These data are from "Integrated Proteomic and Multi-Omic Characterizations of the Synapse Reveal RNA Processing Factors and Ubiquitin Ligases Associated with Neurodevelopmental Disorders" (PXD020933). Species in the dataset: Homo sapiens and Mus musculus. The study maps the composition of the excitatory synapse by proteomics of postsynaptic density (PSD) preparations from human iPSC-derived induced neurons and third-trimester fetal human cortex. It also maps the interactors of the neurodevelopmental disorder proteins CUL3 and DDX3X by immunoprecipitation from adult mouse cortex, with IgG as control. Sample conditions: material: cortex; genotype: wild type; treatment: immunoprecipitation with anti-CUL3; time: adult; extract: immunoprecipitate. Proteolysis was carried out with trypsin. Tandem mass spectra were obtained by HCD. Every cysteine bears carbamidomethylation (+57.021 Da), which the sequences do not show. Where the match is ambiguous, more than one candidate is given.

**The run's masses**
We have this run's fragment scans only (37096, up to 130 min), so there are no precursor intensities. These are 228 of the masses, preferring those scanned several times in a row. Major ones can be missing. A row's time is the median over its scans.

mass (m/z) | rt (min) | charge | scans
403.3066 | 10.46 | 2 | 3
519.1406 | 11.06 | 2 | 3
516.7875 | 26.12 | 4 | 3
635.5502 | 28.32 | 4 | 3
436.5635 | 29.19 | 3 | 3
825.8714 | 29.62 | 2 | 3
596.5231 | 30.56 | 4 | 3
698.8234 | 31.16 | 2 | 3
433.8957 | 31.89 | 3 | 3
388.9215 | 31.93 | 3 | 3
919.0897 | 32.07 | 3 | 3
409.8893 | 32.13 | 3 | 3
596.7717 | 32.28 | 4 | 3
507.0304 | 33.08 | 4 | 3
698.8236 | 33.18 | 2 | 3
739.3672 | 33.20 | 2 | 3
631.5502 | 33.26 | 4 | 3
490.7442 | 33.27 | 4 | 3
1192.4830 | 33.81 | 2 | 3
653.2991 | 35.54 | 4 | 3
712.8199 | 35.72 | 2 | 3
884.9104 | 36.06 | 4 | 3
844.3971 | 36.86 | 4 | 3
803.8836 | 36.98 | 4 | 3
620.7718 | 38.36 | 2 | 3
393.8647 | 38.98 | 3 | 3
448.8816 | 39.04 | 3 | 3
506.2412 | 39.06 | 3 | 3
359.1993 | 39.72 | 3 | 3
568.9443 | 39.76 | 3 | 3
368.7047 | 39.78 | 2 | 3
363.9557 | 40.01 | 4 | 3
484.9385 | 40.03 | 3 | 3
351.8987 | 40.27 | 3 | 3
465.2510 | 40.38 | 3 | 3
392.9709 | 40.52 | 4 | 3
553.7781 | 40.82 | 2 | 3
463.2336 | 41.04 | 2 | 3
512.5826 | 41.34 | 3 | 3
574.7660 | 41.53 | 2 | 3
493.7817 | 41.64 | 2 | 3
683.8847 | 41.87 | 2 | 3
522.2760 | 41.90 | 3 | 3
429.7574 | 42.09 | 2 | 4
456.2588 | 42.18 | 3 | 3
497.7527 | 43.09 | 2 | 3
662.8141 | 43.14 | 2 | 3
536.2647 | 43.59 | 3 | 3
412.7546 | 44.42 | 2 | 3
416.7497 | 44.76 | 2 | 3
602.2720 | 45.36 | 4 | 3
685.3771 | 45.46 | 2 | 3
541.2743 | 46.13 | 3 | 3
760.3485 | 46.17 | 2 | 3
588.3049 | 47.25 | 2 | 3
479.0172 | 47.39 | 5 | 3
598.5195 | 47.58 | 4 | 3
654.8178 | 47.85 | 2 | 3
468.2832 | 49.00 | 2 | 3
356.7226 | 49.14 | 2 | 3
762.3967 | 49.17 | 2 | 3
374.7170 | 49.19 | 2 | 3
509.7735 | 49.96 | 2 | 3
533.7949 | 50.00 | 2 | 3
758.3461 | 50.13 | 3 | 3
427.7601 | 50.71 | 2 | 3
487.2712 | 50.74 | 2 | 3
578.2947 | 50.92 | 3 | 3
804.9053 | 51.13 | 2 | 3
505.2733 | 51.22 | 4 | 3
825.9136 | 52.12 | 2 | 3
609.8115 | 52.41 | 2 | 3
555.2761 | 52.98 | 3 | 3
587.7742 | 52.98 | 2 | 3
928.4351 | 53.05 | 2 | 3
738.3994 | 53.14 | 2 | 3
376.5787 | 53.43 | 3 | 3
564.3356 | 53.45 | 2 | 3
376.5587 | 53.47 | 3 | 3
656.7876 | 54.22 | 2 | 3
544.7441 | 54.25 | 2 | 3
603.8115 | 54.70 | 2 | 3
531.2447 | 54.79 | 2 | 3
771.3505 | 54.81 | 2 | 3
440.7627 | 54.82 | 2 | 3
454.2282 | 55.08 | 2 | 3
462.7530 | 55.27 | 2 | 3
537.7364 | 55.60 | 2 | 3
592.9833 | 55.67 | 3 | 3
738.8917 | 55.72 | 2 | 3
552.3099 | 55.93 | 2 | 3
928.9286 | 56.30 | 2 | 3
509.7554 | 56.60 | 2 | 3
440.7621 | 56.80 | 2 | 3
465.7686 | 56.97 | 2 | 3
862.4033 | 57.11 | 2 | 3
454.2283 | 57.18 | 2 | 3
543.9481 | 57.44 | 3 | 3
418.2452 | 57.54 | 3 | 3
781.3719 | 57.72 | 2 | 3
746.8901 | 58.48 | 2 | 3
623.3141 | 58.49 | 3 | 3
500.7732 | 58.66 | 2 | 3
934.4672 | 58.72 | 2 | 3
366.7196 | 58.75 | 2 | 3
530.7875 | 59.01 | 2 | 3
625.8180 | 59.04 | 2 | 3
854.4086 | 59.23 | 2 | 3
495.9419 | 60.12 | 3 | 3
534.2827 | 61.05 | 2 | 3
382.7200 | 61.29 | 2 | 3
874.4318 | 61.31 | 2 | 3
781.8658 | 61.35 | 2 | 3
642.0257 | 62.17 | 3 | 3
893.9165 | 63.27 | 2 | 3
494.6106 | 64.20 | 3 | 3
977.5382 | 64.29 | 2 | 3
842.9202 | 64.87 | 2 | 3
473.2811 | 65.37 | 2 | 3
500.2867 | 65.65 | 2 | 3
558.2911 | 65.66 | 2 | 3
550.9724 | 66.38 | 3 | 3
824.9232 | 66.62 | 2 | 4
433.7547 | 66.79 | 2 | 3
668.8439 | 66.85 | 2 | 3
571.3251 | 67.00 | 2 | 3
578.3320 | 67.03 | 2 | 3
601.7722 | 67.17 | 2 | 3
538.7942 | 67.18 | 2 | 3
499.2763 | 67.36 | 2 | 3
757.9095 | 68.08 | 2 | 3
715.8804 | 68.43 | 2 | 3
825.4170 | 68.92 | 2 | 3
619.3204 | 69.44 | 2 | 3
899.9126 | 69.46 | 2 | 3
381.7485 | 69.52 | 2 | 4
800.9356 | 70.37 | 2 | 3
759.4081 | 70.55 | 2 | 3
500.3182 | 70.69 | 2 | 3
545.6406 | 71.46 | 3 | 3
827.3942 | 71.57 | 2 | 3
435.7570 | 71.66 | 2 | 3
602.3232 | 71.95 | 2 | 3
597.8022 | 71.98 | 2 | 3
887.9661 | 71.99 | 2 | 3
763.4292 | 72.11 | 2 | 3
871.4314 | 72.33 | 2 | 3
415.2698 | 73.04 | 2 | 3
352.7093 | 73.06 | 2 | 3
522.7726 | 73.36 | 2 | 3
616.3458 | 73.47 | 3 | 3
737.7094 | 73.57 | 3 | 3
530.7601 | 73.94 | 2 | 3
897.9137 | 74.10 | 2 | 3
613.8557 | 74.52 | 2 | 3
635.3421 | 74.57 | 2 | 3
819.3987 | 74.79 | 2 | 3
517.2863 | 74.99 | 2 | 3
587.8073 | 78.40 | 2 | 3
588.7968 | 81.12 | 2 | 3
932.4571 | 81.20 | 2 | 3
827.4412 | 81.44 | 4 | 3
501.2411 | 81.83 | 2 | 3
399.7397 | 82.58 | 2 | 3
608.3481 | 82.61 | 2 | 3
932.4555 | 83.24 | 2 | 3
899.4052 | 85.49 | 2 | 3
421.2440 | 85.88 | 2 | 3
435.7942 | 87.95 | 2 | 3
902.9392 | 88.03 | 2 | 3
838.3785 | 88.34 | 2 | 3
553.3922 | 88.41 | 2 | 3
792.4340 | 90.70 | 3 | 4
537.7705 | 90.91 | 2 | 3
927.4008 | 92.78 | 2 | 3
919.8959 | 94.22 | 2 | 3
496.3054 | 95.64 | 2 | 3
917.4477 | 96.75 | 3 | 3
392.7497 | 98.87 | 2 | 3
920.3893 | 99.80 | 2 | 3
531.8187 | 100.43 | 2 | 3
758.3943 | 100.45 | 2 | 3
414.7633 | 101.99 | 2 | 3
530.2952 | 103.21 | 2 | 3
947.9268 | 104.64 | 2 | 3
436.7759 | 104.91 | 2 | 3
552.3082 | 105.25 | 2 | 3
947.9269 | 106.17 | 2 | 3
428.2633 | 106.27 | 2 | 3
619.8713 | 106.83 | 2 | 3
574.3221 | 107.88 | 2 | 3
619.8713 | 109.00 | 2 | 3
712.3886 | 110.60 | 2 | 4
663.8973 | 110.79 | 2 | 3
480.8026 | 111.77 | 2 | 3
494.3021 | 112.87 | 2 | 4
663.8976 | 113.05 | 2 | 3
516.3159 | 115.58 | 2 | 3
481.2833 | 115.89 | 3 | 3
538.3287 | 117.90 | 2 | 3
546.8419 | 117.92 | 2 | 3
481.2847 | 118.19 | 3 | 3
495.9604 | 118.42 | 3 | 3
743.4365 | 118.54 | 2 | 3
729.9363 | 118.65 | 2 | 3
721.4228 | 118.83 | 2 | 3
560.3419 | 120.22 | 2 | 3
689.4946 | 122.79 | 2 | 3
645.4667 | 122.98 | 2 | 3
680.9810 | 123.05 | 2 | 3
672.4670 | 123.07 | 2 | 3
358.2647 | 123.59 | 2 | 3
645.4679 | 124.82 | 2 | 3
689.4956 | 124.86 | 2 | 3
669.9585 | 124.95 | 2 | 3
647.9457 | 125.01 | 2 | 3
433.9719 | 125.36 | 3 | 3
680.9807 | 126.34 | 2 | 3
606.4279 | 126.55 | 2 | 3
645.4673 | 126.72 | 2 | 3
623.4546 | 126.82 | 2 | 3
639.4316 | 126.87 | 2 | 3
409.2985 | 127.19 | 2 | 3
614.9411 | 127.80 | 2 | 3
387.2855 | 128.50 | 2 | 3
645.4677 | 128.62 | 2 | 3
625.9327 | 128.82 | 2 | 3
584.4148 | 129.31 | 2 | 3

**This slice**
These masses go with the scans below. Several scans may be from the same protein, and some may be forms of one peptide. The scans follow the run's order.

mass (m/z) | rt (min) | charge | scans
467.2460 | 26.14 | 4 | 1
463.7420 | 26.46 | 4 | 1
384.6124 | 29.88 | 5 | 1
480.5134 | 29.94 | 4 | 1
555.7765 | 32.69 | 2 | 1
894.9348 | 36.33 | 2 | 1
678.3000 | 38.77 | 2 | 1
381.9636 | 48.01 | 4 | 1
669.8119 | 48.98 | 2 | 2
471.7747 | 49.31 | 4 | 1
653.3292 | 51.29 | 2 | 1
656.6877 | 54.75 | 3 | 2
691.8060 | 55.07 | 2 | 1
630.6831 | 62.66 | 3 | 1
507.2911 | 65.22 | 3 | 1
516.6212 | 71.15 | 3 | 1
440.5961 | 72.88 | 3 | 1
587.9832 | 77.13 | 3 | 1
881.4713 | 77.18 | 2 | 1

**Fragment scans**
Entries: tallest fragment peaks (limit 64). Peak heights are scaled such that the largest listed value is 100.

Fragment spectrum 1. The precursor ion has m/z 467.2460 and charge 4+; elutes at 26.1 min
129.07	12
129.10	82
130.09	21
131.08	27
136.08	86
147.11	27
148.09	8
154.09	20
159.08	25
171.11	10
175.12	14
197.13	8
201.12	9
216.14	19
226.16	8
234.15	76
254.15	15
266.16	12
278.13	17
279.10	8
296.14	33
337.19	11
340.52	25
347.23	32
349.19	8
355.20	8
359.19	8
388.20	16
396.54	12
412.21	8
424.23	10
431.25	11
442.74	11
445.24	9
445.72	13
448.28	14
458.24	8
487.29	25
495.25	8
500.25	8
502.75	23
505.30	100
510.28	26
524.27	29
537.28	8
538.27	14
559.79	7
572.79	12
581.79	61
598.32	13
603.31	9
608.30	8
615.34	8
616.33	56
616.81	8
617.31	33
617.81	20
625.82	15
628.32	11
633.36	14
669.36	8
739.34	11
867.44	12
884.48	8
Peaks accounted for: 147.11 [y1]; 234.15 [y2]; 347.23 [y3]; 448.28 [y4]; 505.30 [y5]; 633.36 [y6]; 159.08 [b2]; 296.14 [b3]; 424.23 [b4]; 628.32 [b6]; 884.48 [b9]; 442.74 [b9^2+]; 524.27 [b10^2+]; 581.79 [b11^2+]; 388.20 [b11^3+]; 129.10 [y1-18]; 130.09 [y1-17]; 216.14 [y2-18]; 487.29 [y5-18]; 615.34 [y6-18]; 616.33 [y6-17]; 278.13 [b3-18]; 867.44 [b9-17]; 572.79 [b11-18^2+]; 608.30 [b12-18^2+]; 131.08 [a2]; 129.07 [internal GA]; 201.12 [internal LS]; 266.16 [internal HK]; 279.10 [internal YD]; 359.19 [internal GTLS]; 136.08 [imm Y]
Peptide matches: {"SAHKGFKGAYDAQGTLSK": "99%"}

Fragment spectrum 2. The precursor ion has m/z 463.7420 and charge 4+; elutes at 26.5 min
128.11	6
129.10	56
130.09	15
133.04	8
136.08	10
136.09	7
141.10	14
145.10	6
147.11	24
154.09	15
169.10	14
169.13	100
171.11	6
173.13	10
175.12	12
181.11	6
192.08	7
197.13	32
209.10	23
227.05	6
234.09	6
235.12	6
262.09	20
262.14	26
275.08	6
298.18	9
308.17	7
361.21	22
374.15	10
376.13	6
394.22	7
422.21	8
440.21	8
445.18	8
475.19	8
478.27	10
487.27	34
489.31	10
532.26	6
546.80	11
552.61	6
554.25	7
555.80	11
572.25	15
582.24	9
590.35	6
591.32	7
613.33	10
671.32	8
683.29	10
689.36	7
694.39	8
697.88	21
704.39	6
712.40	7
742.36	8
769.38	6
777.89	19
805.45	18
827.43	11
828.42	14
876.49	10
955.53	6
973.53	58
Peaks accounted for: 147.11 [y1]; 262.14 [y2]; 361.21 [y3]; 181.11 [y3^2+]; 489.31 [y4]; 590.35 [y5]; 704.39 [y6]; 805.45 [y7]; 876.49 [y8]; 973.53 [y9]; 487.27 [y9^2+]; 555.80 [y10^2+]; 591.32 [y11^2+]; 697.88 [y13^2+]; 777.89 [y14^2+]; 828.42 [y15^2+]; 552.61 [y15^3+]; 197.13 [b2]; 298.18 [b3]; 572.25 [b5]; 671.32 [b6]; 742.36 [b7]; 440.21 [b8^2+]; 129.10 [y1-18]; 130.09 [y1-17]; 394.22 [y7-18^2+]; 955.53 [y9-18]; 478.27 [y9-18^2+]; 546.80 [y10-18^2+]; 689.36 [y13-17^2+]; 769.38 [y14-17^2+]; 169.13 [a2]; 141.10 [internal PA-28]; 169.10 [internal PA]; 171.11 [internal VA]; 209.10 [internal AH]; 234.09 [internal TC-28]; 235.12 [internal HP]; 262.09 [internal TC]; 275.08 [internal CN]; 308.17 [internal VAH]; 374.15 [internal CNV]; 376.13 [internal TCN]; 422.21 [internal NVAH]; 613.33 [internal PATNTK]; 133.04 [imm C(cam)]
Peptide matches: {"PVTCNVAHPATNTKVDK": "99%"}

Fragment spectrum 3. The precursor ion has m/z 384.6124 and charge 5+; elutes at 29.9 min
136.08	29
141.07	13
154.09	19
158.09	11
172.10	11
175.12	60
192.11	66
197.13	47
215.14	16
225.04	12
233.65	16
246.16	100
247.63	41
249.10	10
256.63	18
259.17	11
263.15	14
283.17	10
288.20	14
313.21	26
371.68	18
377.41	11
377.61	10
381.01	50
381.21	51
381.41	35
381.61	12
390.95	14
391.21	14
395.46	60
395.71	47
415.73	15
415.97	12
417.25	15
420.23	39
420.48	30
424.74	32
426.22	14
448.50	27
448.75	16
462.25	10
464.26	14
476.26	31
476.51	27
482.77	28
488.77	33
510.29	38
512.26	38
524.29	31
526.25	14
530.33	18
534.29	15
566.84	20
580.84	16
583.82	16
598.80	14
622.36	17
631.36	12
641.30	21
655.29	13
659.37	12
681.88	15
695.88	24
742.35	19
Peaks accounted for: 175.12 [y1]; 246.16 [y2]; 192.11 [y3^2+]; 512.26 [y4]; 256.63 [y4^2+]; 742.35 [y6]; 371.68 [y6^2+]; 158.09 [y1-17]; 247.63 [y4-18^2+]; 424.74 [b7-17^2+]; 488.77 [b8-17^2+]; 524.29 [b9-17^2+]; 580.84 [b10-17^2+]; 631.36 [b11-17^2+]; 695.88 [b12-17^2+]; 381.01 [p-18^5+]; 381.21 [p-17^5+]; 197.13 [internal VP]; 215.14 [internal LT]; 313.21 [internal RR]; 381.41 [p-17^5+ isotope]; 381.61 [p-17^5+ 2nd isotope]
Peptide matches: {"QLVPRRDQALTEEHAR": "90%"}

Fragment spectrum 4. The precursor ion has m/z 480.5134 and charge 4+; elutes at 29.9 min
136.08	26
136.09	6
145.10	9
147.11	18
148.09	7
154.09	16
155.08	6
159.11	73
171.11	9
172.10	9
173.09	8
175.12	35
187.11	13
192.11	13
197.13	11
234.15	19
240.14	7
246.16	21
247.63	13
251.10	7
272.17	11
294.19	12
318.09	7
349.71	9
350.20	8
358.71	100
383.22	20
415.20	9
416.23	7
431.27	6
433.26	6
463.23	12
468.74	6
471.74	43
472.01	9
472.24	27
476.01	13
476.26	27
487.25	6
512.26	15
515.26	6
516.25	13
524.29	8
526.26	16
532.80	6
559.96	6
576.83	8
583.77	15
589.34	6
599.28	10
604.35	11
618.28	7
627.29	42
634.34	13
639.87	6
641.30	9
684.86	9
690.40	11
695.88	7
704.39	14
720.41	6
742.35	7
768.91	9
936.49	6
Same neutral mass as scan 3, in a different charge state and at about the same time. Shared peaks include that scan's y1, y2, y3^2+, y4 and y6.
Peaks accounted for: 175.12 [y1]; 246.16 [y2]; 383.22 [y3]; 192.11 [y3^2+]; 512.26 [y4]; 641.30 [y5]; 742.35 [y6]; 559.96 [y14^3+]; 433.26 [b7^2+]; 532.80 [b9^2+]; 589.34 [b10^2+]; 639.87 [b11^2+]; 704.39 [b12^2+]; 768.91 [b13^2+]; 247.63 [y4-18^2+]; 524.29 [b9-17^2+]; 695.88 [b12-17^2+]; 476.01 [p-18^4+]; 476.26 [p-17^4+]
Peptide matches: {"QLVPRRDQALTEEHAR": "99%"}

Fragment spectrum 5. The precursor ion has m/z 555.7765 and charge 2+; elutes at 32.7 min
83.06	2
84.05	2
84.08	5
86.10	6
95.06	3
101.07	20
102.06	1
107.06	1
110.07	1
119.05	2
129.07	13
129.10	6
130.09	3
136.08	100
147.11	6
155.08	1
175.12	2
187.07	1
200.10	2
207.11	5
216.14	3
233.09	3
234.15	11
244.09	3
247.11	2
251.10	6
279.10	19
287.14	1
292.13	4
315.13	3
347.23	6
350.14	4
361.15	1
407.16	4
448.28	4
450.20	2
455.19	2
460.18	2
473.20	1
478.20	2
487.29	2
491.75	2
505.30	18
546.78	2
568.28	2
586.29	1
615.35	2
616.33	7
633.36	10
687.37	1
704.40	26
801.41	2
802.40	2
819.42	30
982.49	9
Relative to scan 1, this peptide measures about 755.42 Da lighter. Recurring here: scan 1's y1, y2, y3, y4, y5 and y6. Moved by the same mass: that scan's b9 to 129.07 (b2 here).
Peaks accounted for: 147.11 [y1]; 234.15 [y2]; 347.23 [y3]; 448.28 [y4]; 505.30 [y5]; 633.36 [y6]; 704.40 [y7]; 819.42 [y8]; 982.49 [y9]; 491.75 [y9^2+]; 129.07 [b2]; 292.13 [b3]; 407.16 [b4]; 478.20 [b5]; 129.10 [y1-18]; 130.09 [y1-17]; 216.14 [y2-18]; 487.29 [y5-18]; 615.35 [y6-18]; 616.33 [y6-17]; 687.37 [y7-17]; 801.41 [y8-18]; 802.40 [y8-17]; 460.18 [b5-18]; 101.07 [a2]; 450.20 [a5]; 187.07 [internal DA]; 200.10 [internal AQ]; 251.10 [internal YD-28]; 279.10 [internal YD]; 287.14 [internal QGT]; 315.13 [internal DAQ]; 350.14 [internal AYD]; 84.05 [imm Q-17]; 84.08 [imm K-17]; 86.10 [imm L/I]; 136.08 [imm Y]
Peptide matches: {"GAYDAQGTLSK": "99%"}

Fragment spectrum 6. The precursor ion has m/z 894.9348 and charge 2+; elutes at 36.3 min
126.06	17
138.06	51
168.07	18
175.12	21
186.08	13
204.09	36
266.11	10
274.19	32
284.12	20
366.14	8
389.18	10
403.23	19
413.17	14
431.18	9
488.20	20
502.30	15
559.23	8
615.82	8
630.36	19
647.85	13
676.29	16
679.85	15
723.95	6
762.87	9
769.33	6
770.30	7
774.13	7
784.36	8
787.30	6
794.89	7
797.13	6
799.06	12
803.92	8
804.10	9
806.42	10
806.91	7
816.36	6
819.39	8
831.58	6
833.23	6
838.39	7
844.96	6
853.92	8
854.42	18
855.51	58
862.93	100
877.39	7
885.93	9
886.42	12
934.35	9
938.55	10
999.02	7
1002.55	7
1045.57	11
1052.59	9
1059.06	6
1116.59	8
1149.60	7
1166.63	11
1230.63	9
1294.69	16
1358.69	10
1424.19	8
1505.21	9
Peaks accounted for: 175.12 [y1]; 274.19 [y2]; 403.23 [y3]; 502.30 [y4]; 630.36 [y5]; 855.51 [y7]; 1002.55 [y8]; 1116.59 [y9]; 1230.63 [y10]; 615.82 [y10^2+]; 1358.69 [y12]; 679.85 [y12^2+]; 794.89 [y14^2+]; 431.18 [b4]; 488.20 [b5]; 559.23 [b6]; 934.35 [b9]; 938.55 [y8-64]; 1052.59 [y9-64]; 1166.63 [y10-64]; 1294.69 [y12-64]; 647.85 [y12-64^2+]; 284.12 [b3-18]; 413.17 [b4-18]; 770.30 [b8-17]; 862.93 [p-64^2+]; 885.93 [p-18^2+]; 886.42 [p-17^2+]
Peptide matches: {"[Acetyl]-ASTEGANNM[Oxidation]PKQVEVR": "99%"}

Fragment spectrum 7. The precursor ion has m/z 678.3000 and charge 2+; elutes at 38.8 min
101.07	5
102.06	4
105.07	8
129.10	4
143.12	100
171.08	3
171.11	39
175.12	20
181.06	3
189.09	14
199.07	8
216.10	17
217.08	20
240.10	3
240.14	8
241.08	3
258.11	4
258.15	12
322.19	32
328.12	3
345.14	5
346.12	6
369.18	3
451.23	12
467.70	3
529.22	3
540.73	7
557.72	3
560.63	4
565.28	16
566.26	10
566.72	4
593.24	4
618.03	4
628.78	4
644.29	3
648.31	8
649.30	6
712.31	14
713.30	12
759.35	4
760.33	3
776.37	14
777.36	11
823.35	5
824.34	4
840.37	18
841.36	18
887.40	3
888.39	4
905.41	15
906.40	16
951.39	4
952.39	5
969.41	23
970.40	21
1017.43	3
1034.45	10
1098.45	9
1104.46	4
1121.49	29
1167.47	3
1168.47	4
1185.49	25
Peaks accounted for: 175.12 [y1]; 322.19 [y2]; 451.23 [y3]; 565.28 [y4]; 712.31 [y5]; 840.37 [y6]; 969.41 [y7]; 1098.45 [y8]; 1185.49 [y9]; 593.24 [y9^2+]; 171.11 [b2]; 258.15 [b3]; 644.29 [b6]; 648.31 [y5-64]; 776.37 [y6-64]; 823.35 [y6-17]; 905.41 [y7-64]; 951.39 [y7-18]; 952.39 [y7-17]; 1034.45 [y8-64]; 540.73 [y8-18^2+]; 1121.49 [y9-64]; 1167.47 [y9-18]; 1168.47 [y9-17]; 240.14 [b3-18]; 369.18 [b4-18]; 143.12 [a2]; 189.09 [internal SQ[Deamidated]-28]; 199.07 [internal SQ[Deamidated]-18]; 217.08 [internal SQ[Deamidated]]; 240.10 [internal EQ-18]; 258.11 [internal EQ]; 328.12 [internal SQ[Deamidated]E-18]; 346.12 [internal SQ[Deamidated]E]; 101.07 [imm Q]; 102.06 [imm E]
Peptide matches: {"GISQ[Deamidated]EQM[Oxidation]NEFR": "95%"}

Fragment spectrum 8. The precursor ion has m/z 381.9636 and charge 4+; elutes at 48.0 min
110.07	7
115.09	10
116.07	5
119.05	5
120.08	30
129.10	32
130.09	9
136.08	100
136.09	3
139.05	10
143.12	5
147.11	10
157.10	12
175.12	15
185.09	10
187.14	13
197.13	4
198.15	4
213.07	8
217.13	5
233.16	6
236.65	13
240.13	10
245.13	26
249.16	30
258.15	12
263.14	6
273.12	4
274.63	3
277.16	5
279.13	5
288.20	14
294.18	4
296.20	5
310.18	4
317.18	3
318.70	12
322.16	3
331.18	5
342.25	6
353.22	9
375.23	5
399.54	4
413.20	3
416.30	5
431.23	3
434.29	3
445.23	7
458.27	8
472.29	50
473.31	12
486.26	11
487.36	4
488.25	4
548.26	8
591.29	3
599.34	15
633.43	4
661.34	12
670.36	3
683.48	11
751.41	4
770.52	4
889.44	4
Peaks accounted for: 175.12 [y1]; 288.20 [y2]; 416.30 [y3]; 318.70 [y5^2+]; 751.41 [y6]; 322.16 [b2]; 548.26 [b4]; 274.63 [b4^2+]; 661.34 [b5]; 331.18 [b5^2+]; 445.23 [b7^2+]; 310.18 [y5-17^2+]; 110.07 [imm H]; 136.08 [imm Y]
Peptide matches: {"[Formyl]-HRPELIDYGKLR": "80%", "none of these": "20%"}

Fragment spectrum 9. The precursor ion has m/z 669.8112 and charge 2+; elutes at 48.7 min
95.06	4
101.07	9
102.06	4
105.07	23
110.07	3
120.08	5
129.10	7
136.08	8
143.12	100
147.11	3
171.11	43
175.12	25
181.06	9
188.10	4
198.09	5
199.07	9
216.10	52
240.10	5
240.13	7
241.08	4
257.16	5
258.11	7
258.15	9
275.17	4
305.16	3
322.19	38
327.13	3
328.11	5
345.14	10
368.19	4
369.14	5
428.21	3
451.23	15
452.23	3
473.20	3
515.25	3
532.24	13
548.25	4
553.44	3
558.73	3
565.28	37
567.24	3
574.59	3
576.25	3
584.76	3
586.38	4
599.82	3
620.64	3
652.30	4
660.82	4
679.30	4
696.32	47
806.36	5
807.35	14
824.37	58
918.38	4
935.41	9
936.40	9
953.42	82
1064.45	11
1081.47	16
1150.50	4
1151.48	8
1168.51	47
Compared with scan 7, the neutral mass is about 16.98 Da lighter. Recurring here: that scan's b2, b3, y1, y2, y3 and y4. Shifted by that mass, divided by the ion's charge: scan 7's y8 to 1081.47, y9 to 1168.51, y9^2+ to 584.76.
Peaks accounted for: 175.12 [y1]; 322.19 [y2]; 451.23 [y3]; 565.28 [y4]; 696.32 [y5]; 824.37 [y6]; 953.42 [y7]; 1081.47 [y8]; 1168.51 [y9]; 584.76 [y9^2+]; 171.11 [b2]; 258.15 [b3]; 515.25 [b5]; 305.16 [y2-17]; 548.25 [y4-17]; 806.36 [y6-18]; 807.35 [y6-17]; 935.41 [y7-18]; 1064.45 [y8-17]; 532.24 [y8-18^2+]; 1150.50 [y9-18]; 1151.48 [y9-17]; 576.25 [y9-17^2+]; 240.13 [b3-18]; 368.19 [b4-18]; 143.12 [a2]; 188.10 [internal SQ-28]; 198.09 [internal SQ-18]; 216.10 [internal SQ]; 240.10 [internal QE-18]; 258.11 [internal QE]; 327.13 [internal SQE-18]; 345.14 [internal SQE]; 473.20 [internal SQEQ]; 101.07 [imm Q]; 102.06 [imm E]; 120.08 [imm F]
Peptide matches: {"GISQEQMNEFR": "99%"}

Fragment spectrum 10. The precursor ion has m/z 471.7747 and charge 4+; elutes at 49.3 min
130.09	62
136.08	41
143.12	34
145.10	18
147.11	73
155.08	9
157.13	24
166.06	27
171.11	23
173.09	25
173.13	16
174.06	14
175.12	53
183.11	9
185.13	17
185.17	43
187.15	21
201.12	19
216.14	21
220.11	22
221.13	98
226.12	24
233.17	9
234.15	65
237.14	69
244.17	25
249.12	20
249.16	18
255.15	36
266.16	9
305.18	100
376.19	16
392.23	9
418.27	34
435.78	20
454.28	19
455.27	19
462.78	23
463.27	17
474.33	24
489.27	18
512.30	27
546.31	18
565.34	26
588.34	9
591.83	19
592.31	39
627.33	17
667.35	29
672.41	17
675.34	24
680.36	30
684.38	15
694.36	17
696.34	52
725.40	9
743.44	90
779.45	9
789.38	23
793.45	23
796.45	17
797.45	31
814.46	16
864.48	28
Peaks accounted for: 147.11 [y1]; 234.15 [y2]; 305.18 [y3]; 418.27 [y4]; 680.36 [y6]; 793.45 [y7]; 864.48 [y8]; 237.14 [b2]; 565.34 [b5]; 130.09 [y1-17]; 216.14 [y2-18]; 201.12 [y4-17^2+]; 725.40 [b13-17^2+]; 376.19 [internal LDF]; 489.27 [internal LDFI]
Peptide matches: {"VHKISNVNKALDFIASK": "99%"}

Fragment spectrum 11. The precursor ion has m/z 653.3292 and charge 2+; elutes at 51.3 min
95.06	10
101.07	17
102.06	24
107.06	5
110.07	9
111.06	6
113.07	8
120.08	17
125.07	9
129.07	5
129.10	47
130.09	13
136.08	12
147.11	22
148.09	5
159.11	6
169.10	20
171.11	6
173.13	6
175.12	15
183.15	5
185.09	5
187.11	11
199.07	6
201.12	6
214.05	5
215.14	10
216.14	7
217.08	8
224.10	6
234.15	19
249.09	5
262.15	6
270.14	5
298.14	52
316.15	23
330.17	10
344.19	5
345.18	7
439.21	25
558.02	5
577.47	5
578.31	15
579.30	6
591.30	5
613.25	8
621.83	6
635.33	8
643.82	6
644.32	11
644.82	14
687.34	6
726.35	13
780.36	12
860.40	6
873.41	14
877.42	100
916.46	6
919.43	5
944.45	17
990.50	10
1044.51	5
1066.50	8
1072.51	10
Peaks accounted for: 175.12 [y1]; 578.31 [y4]; 780.36 [y6]; 877.42 [y7]; 439.21 [y7^2+]; 990.50 [y8]; 187.11 [b2]; 316.15 [b3]; 860.40 [y7-17]; 169.10 [b2-18]; 298.14 [b3-18]; 159.11 [a2]; 644.32 [p-18^2+]; 644.82 [p-17^2+]; 185.09 [internal PS]; 199.07 [internal SE-18]; 217.08 [internal SE]; 330.17 [internal SEL]; 101.07 [imm Q]; 102.06 [imm E]; 120.08 [imm F]
Peptide matches: {"VSELPSDFQQR": "99%"}

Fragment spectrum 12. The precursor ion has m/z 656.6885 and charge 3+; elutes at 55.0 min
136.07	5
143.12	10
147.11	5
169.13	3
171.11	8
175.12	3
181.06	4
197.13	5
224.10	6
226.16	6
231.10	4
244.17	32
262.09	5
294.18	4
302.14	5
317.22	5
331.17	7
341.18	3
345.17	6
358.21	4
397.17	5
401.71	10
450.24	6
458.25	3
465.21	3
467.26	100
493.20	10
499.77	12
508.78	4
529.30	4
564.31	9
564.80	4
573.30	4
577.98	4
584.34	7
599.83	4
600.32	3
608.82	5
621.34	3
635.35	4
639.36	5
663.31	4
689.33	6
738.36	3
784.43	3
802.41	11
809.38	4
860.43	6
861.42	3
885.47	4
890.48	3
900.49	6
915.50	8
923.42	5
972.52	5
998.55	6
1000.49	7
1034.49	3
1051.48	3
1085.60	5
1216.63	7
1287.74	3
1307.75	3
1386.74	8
Peaks accounted for: none made
Peptide matches: no reliable match

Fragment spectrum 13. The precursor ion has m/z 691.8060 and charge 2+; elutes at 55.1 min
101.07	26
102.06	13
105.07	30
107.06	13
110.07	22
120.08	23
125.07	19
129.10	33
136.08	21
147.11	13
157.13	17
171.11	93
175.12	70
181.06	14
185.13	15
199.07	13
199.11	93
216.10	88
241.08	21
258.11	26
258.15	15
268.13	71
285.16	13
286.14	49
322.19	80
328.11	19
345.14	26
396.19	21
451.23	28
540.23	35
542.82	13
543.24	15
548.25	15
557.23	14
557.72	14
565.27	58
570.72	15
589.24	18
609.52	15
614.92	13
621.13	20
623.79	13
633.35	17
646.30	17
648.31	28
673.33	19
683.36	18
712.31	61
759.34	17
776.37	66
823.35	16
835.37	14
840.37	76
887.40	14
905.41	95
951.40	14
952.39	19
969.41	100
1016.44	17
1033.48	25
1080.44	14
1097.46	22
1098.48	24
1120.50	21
Compared with scan 7, this peptide measures about 27.01 Da heavier. The peaks in common include scan 7's y1, y2, y3, y4, y5, y6 and y7.
Peaks accounted for: 175.12 [y1]; 322.19 [y2]; 451.23 [y3]; 565.27 [y4]; 712.31 [y5]; 840.37 [y6]; 969.41 [y7]; 1097.46 [y8]; 199.11 [b2]; 286.14 [b3]; 543.24 [b5]; 548.25 [y4-17]; 648.31 [y5-64]; 776.37 [y6-64]; 823.35 [y6-17]; 905.41 [y7-64]; 951.40 [y7-18]; 952.39 [y7-17]; 1033.48 [y8-64]; 1080.44 [y8-17]; 540.23 [y8-18^2+]; 1120.50 [y9-64]; 268.13 [b3-18]; 396.19 [b4-18]; 171.11 [a2]; 258.15 [a3]; 216.10 [internal SQ]; 258.11 [internal QE]; 345.14 [internal SQE]; 101.07 [imm Q]; 102.06 [imm E]; 120.08 [imm F]
Peptide matches: {"[Formyl]-GISQEQM[Oxidation]NEFR": "90%"}

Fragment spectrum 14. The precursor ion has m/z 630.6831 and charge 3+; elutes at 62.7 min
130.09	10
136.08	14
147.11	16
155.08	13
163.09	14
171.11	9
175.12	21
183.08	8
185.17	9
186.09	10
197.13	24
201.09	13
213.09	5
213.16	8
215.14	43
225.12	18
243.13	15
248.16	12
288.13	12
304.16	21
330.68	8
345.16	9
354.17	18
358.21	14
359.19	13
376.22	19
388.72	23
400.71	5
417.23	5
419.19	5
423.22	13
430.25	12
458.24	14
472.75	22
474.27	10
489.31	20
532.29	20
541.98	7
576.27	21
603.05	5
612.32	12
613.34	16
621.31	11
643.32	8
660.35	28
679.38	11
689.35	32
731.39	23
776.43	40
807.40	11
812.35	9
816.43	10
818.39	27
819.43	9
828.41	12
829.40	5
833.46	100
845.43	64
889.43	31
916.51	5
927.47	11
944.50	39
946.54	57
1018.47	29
Peaks accounted for: 147.11 [y1]; 248.16 [y2]; 376.22 [y3]; 489.31 [y4]; 679.38 [y5]; 776.43 [y6]; 388.72 [y6^2+]; 833.46 [y7]; 417.23 [y7^2+]; 946.54 [y8]; 532.29 [b5]; 660.35 [b6]; 330.68 [b6^2+]; 731.39 [b7]; 845.43 [b8]; 423.22 [b8^2+]; 944.50 [b9]; 472.75 [b9^2+]; 130.09 [y1-17]; 358.21 [y3-18]; 359.19 [y3-17]; 816.43 [y7-17]; 643.32 [b6-17]; 828.41 [b8-17]; 927.47 [b9-17]; 916.51 [a9]; 155.08 [internal GP]; 171.11 [internal IG]; 185.17 [internal VI-28]; 186.09 [internal AN]; 213.16 [internal VI]; 288.13 [internal PW[Trp->Kynurenin]]; 345.16 [internal GPW[Trp->Kynurenin]]; 458.24 [internal IGPW[Trp->Kynurenin]]
Peptide matches: {"KQFGAQANVIGPW[Trp->Kynurenin]IQTK": "90%"}

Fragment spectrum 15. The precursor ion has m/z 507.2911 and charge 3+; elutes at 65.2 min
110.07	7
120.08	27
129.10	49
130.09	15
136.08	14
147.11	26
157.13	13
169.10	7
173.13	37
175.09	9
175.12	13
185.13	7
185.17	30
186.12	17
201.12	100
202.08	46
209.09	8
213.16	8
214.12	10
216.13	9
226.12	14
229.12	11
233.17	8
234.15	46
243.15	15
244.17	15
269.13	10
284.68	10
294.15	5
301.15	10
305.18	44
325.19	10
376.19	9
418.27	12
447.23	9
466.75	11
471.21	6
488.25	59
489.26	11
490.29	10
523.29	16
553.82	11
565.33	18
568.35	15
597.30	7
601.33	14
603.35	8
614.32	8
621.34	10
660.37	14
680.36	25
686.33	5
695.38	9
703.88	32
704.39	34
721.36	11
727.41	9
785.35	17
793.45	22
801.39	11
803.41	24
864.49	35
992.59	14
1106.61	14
Against scan 10, the neutral mass is about 364.22 Da lighter. Shared peaks include that scan's y1, y2, y3, y4, y6, y7 and y8. Moved by the same mass: scan 10's b5 to 201.12 (b2 here).
Peaks accounted for: 147.11 [y1]; 234.15 [y2]; 305.18 [y3]; 418.27 [y4]; 565.33 [y5]; 680.36 [y6]; 793.45 [y7]; 864.49 [y8]; 992.59 [y9]; 1106.61 [y10]; 553.82 [y10^2+]; 603.35 [y11^2+]; 660.37 [y12^2+]; 703.88 [y13^2+]; 201.12 [b2]; 727.41 [b7]; 129.10 [y1-18]; 130.09 [y1-17]; 216.13 [y2-18]; 695.38 [y13-17^2+]; 173.13 [a2]; 157.13 [internal AL-28]; 185.13 [internal AL]; 186.12 [internal NV-28]; 202.08 [internal SN]; 214.12 [internal NV]; 229.12 [internal LD]; 243.15 [internal NK]; 301.15 [internal SNV]; 376.19 [internal LDF]; 447.23 [internal ALDF]; 120.08 [imm F]; 704.39 [y13^2+ isotope]
Peptide matches: {"ISNVNKALDFIASK": "99%"}

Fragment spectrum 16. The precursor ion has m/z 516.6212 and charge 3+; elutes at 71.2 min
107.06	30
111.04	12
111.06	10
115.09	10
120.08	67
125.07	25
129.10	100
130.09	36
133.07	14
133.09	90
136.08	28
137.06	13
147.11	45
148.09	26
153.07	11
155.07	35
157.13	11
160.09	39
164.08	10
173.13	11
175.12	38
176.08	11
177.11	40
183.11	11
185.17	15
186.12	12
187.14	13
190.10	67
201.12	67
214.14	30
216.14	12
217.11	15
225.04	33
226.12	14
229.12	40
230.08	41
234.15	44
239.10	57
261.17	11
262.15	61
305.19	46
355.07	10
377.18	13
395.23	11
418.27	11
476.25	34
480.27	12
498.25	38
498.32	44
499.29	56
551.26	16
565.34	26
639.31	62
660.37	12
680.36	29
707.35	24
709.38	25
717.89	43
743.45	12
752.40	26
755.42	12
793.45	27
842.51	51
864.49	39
Compared with scan 15, the neutral mass is about 27.99 Da heavier. Recurring here: scan 15's y2, y3, y4, y5, y6, y7, y8 and y12^2+. Shifted by that mass, divided by the ion's charge: that scan's b2 to 229.12, b7 to 755.42, y13^2+ to 717.89.
Peaks accounted for: 147.11 [y1]; 234.15 [y2]; 305.19 [y3]; 418.27 [y4]; 565.34 [y5]; 680.36 [y6]; 793.45 [y7]; 864.49 [y8]; 660.37 [y12^2+]; 717.89 [y13^2+]; 229.12 [b2]; 755.42 [b7]; 129.10 [y1-18]; 130.09 [y1-17]; 216.14 [y2-18]; 709.38 [y13-17^2+]; 201.12 [a2]; 120.08 [imm F]
Peptide matches: {"IS[Formyl]NVNKALDFIASK": "70%", "[Formyl]-ISNVNKALDFIASK": "15%", "none of these": "15%"}
The peaks do not settle the modification site.

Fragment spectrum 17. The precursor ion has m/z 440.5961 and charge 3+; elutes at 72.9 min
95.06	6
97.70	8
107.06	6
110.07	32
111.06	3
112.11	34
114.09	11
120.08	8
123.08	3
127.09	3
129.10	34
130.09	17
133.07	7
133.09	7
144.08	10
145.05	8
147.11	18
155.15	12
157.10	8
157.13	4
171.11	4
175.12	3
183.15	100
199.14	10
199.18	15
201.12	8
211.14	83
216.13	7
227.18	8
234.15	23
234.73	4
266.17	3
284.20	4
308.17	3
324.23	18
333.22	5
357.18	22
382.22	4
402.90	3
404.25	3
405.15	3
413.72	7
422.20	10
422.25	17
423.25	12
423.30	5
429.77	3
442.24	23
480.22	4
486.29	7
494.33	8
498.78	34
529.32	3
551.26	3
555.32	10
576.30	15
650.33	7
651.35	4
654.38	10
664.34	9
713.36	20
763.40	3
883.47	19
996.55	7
Peaks accounted for: 147.11 [y1]; 234.15 [y2]; 333.22 [y3]; 576.30 [y5]; 713.36 [y6]; 357.18 [y6^2+]; 413.72 [y7^2+]; 883.47 [y8]; 442.24 [y8^2+]; 996.55 [y9]; 498.78 [y9^2+]; 555.32 [y10^2+]; 211.14 [b2]; 324.23 [b3]; 494.33 [b5]; 429.77 [b8^2+]; 129.10 [y1-18]; 130.09 [y1-17]; 216.13 [y2-18]; 112.11 [a1]; 183.15 [a2]; 171.11 [internal LG]; 199.18 [internal IL-28]; 227.18 [internal IL]; 284.20 [internal ILG]; 308.17 [internal GIH]; 480.22 [internal HNEV]; 110.07 [imm H]
Peptide matches: {"[Delta:H(2)C(2)]-LAILGIHNEVSK": "85%", "none of these": "15%"}

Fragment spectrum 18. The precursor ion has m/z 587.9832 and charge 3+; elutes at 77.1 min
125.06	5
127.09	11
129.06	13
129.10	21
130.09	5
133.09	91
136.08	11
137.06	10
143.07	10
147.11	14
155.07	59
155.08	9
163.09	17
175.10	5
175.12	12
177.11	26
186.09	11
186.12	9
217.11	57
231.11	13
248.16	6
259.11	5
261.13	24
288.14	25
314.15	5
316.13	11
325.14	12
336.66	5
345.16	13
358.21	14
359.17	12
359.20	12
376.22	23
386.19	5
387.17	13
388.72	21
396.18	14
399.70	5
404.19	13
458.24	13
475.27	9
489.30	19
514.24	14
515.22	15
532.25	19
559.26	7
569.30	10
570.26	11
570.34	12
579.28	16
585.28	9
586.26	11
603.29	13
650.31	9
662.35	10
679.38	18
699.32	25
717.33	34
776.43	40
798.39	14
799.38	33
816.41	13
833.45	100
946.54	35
Compared with scan 14, this peptide measures about 128.10 Da lighter. Recurring here: that scan's y2, y3, y4, y5, y6, y6^2+, y7 and y8. Moved by the same mass: that scan's b5 to 404.19 (b4 here), b6 to 532.25 (b5 here), b7 to 603.29 (b6 here), b8 to 717.33 (b7 here), b9 to 816.41 (b8 here).
Peaks accounted for: 147.11 [y1]; 248.16 [y2]; 376.22 [y3]; 489.30 [y4]; 679.38 [y5]; 776.43 [y6]; 388.72 [y6^2+]; 833.45 [y7]; 946.54 [y8]; 404.19 [b4]; 532.25 [b5]; 603.29 [b6]; 717.33 [b7]; 816.41 [b8]; 129.10 [y1-18]; 130.09 [y1-17]; 358.21 [y3-18]; 359.20 [y3-17]; 662.35 [y5-17]; 259.11 [b2-17]; 316.13 [b3-17]; 387.17 [b4-17]; 514.24 [b5-18]; 515.22 [b5-17]; 585.28 [b6-18]; 586.26 [b6-17]; 699.32 [b7-18]; 798.39 [b8-18]; 799.38 [b8-17]; 127.09 [internal GP-28]; 155.08 [internal GP]; 186.09 [internal AN]; 288.14 [internal PW[Trp->Kynurenin]]; 314.15 [internal QAN]; 345.16 [internal GPW[Trp->Kynurenin]]; 458.24 [internal IGPW[Trp->Kynurenin]]
Peptide matches: {"QFGAQANVIGPW[Trp->Kynurenin]IQTK": "90%"}

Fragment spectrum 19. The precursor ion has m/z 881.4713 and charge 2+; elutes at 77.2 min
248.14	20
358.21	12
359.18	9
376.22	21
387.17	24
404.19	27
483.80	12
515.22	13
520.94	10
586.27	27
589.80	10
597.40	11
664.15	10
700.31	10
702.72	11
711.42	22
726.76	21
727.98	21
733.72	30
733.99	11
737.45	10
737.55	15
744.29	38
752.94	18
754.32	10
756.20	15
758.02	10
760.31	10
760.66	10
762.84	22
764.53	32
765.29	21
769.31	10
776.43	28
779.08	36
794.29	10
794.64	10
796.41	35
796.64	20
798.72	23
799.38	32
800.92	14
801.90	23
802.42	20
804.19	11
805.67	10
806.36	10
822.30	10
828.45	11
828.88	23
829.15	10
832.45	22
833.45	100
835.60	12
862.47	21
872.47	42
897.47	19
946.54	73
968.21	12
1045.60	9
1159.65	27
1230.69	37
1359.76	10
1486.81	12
Same neutral mass as scan 18, at another charge and at about the same time. Shared peaks include that scan's b4, y3, y6, y7 and y8.
Peaks accounted for: 376.22 [y3]; 776.43 [y6]; 833.45 [y7]; 946.54 [y8]; 1045.60 [y9]; 1159.65 [y10]; 1230.69 [y11]; 1486.81 [y14]; 404.19 [b4]; 358.21 [y3-18]; 387.17 [b4-17]; 515.22 [b5-17]; 586.27 [b6-17]; 700.31 [b7-17]; 799.38 [b8-17]; 248.14 [a2]; 872.47 [p-18^2+]
Peptide matches: {"QFGAQANVIGPW[Trp->Kynurenin]IQTK": "85%", "none of these": "15%"}

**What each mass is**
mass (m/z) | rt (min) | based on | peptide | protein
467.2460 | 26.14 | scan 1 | SAHKGFKGAYDAQGTLSK | Mbp (or a close relative)
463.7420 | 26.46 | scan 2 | PVTCNVAHPATNTKVDK | -
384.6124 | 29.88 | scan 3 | QLVPRRDQALTEEHAR | Actn1
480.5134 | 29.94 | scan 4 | QLVPRRDQALTEEHAR | Actn1
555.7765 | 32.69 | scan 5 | GAYDAQGTLSK | Mbp (or a close relative)
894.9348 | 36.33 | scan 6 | [Acetyl]-ASTEGANNM[Oxidation]PKQVEVR | Slc1a2
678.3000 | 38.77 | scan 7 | GISQ[Deamidated]EQM[Oxidation]NEFR | Actn1
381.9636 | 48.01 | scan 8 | [Formyl]-HRPELIDYGKLR (uncertain) | Actn1, if the peptide is right
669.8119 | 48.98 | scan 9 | GISQEQMNEFR | Actn1
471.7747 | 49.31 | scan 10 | VHKISNVNKALDFIASK | Actn1
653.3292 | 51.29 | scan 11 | VSELPSDFQQR | Begain
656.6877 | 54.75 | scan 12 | not assigned | -
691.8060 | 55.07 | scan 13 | [Formyl]-GISQEQM[Oxidation]NEFR | Actn1
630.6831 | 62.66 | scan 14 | KQFGAQANVIGPW[Trp->Kynurenin]IQTK | Actn1
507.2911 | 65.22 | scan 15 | ISNVNKALDFIASK | Actn1
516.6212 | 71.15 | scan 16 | IS[Formyl]NVNKALDFIASK (site uncertain) | Actn1
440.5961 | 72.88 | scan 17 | [Delta:H(2)C(2)]-LAILGIHNEVSK | Actn1
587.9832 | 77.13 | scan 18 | QFGAQANVIGPW[Trp->Kynurenin]IQTK | Actn1
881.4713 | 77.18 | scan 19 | QFGAQANVIGPW[Trp->Kynurenin]IQTK | Actn1

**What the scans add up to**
- Scans 1 and 5: 2 peptides of Isoform 4 of Myelin basic protein (Mbp, P04370-4). These scans cover residues 160-177 of its 195 residues. Each could also come from a close relative.
- Scans 3, 4, 7, 9, 10, 13, 14, 15, 16, 17, 18 and 19: 7 peptides of Alpha-actinin-1 (Actn1, Q7TPR4). These scans cover residues 87-103, 566-577, 609-624, 633-649 and 742-752 of its 892 residues. Scan 8 may belong here too.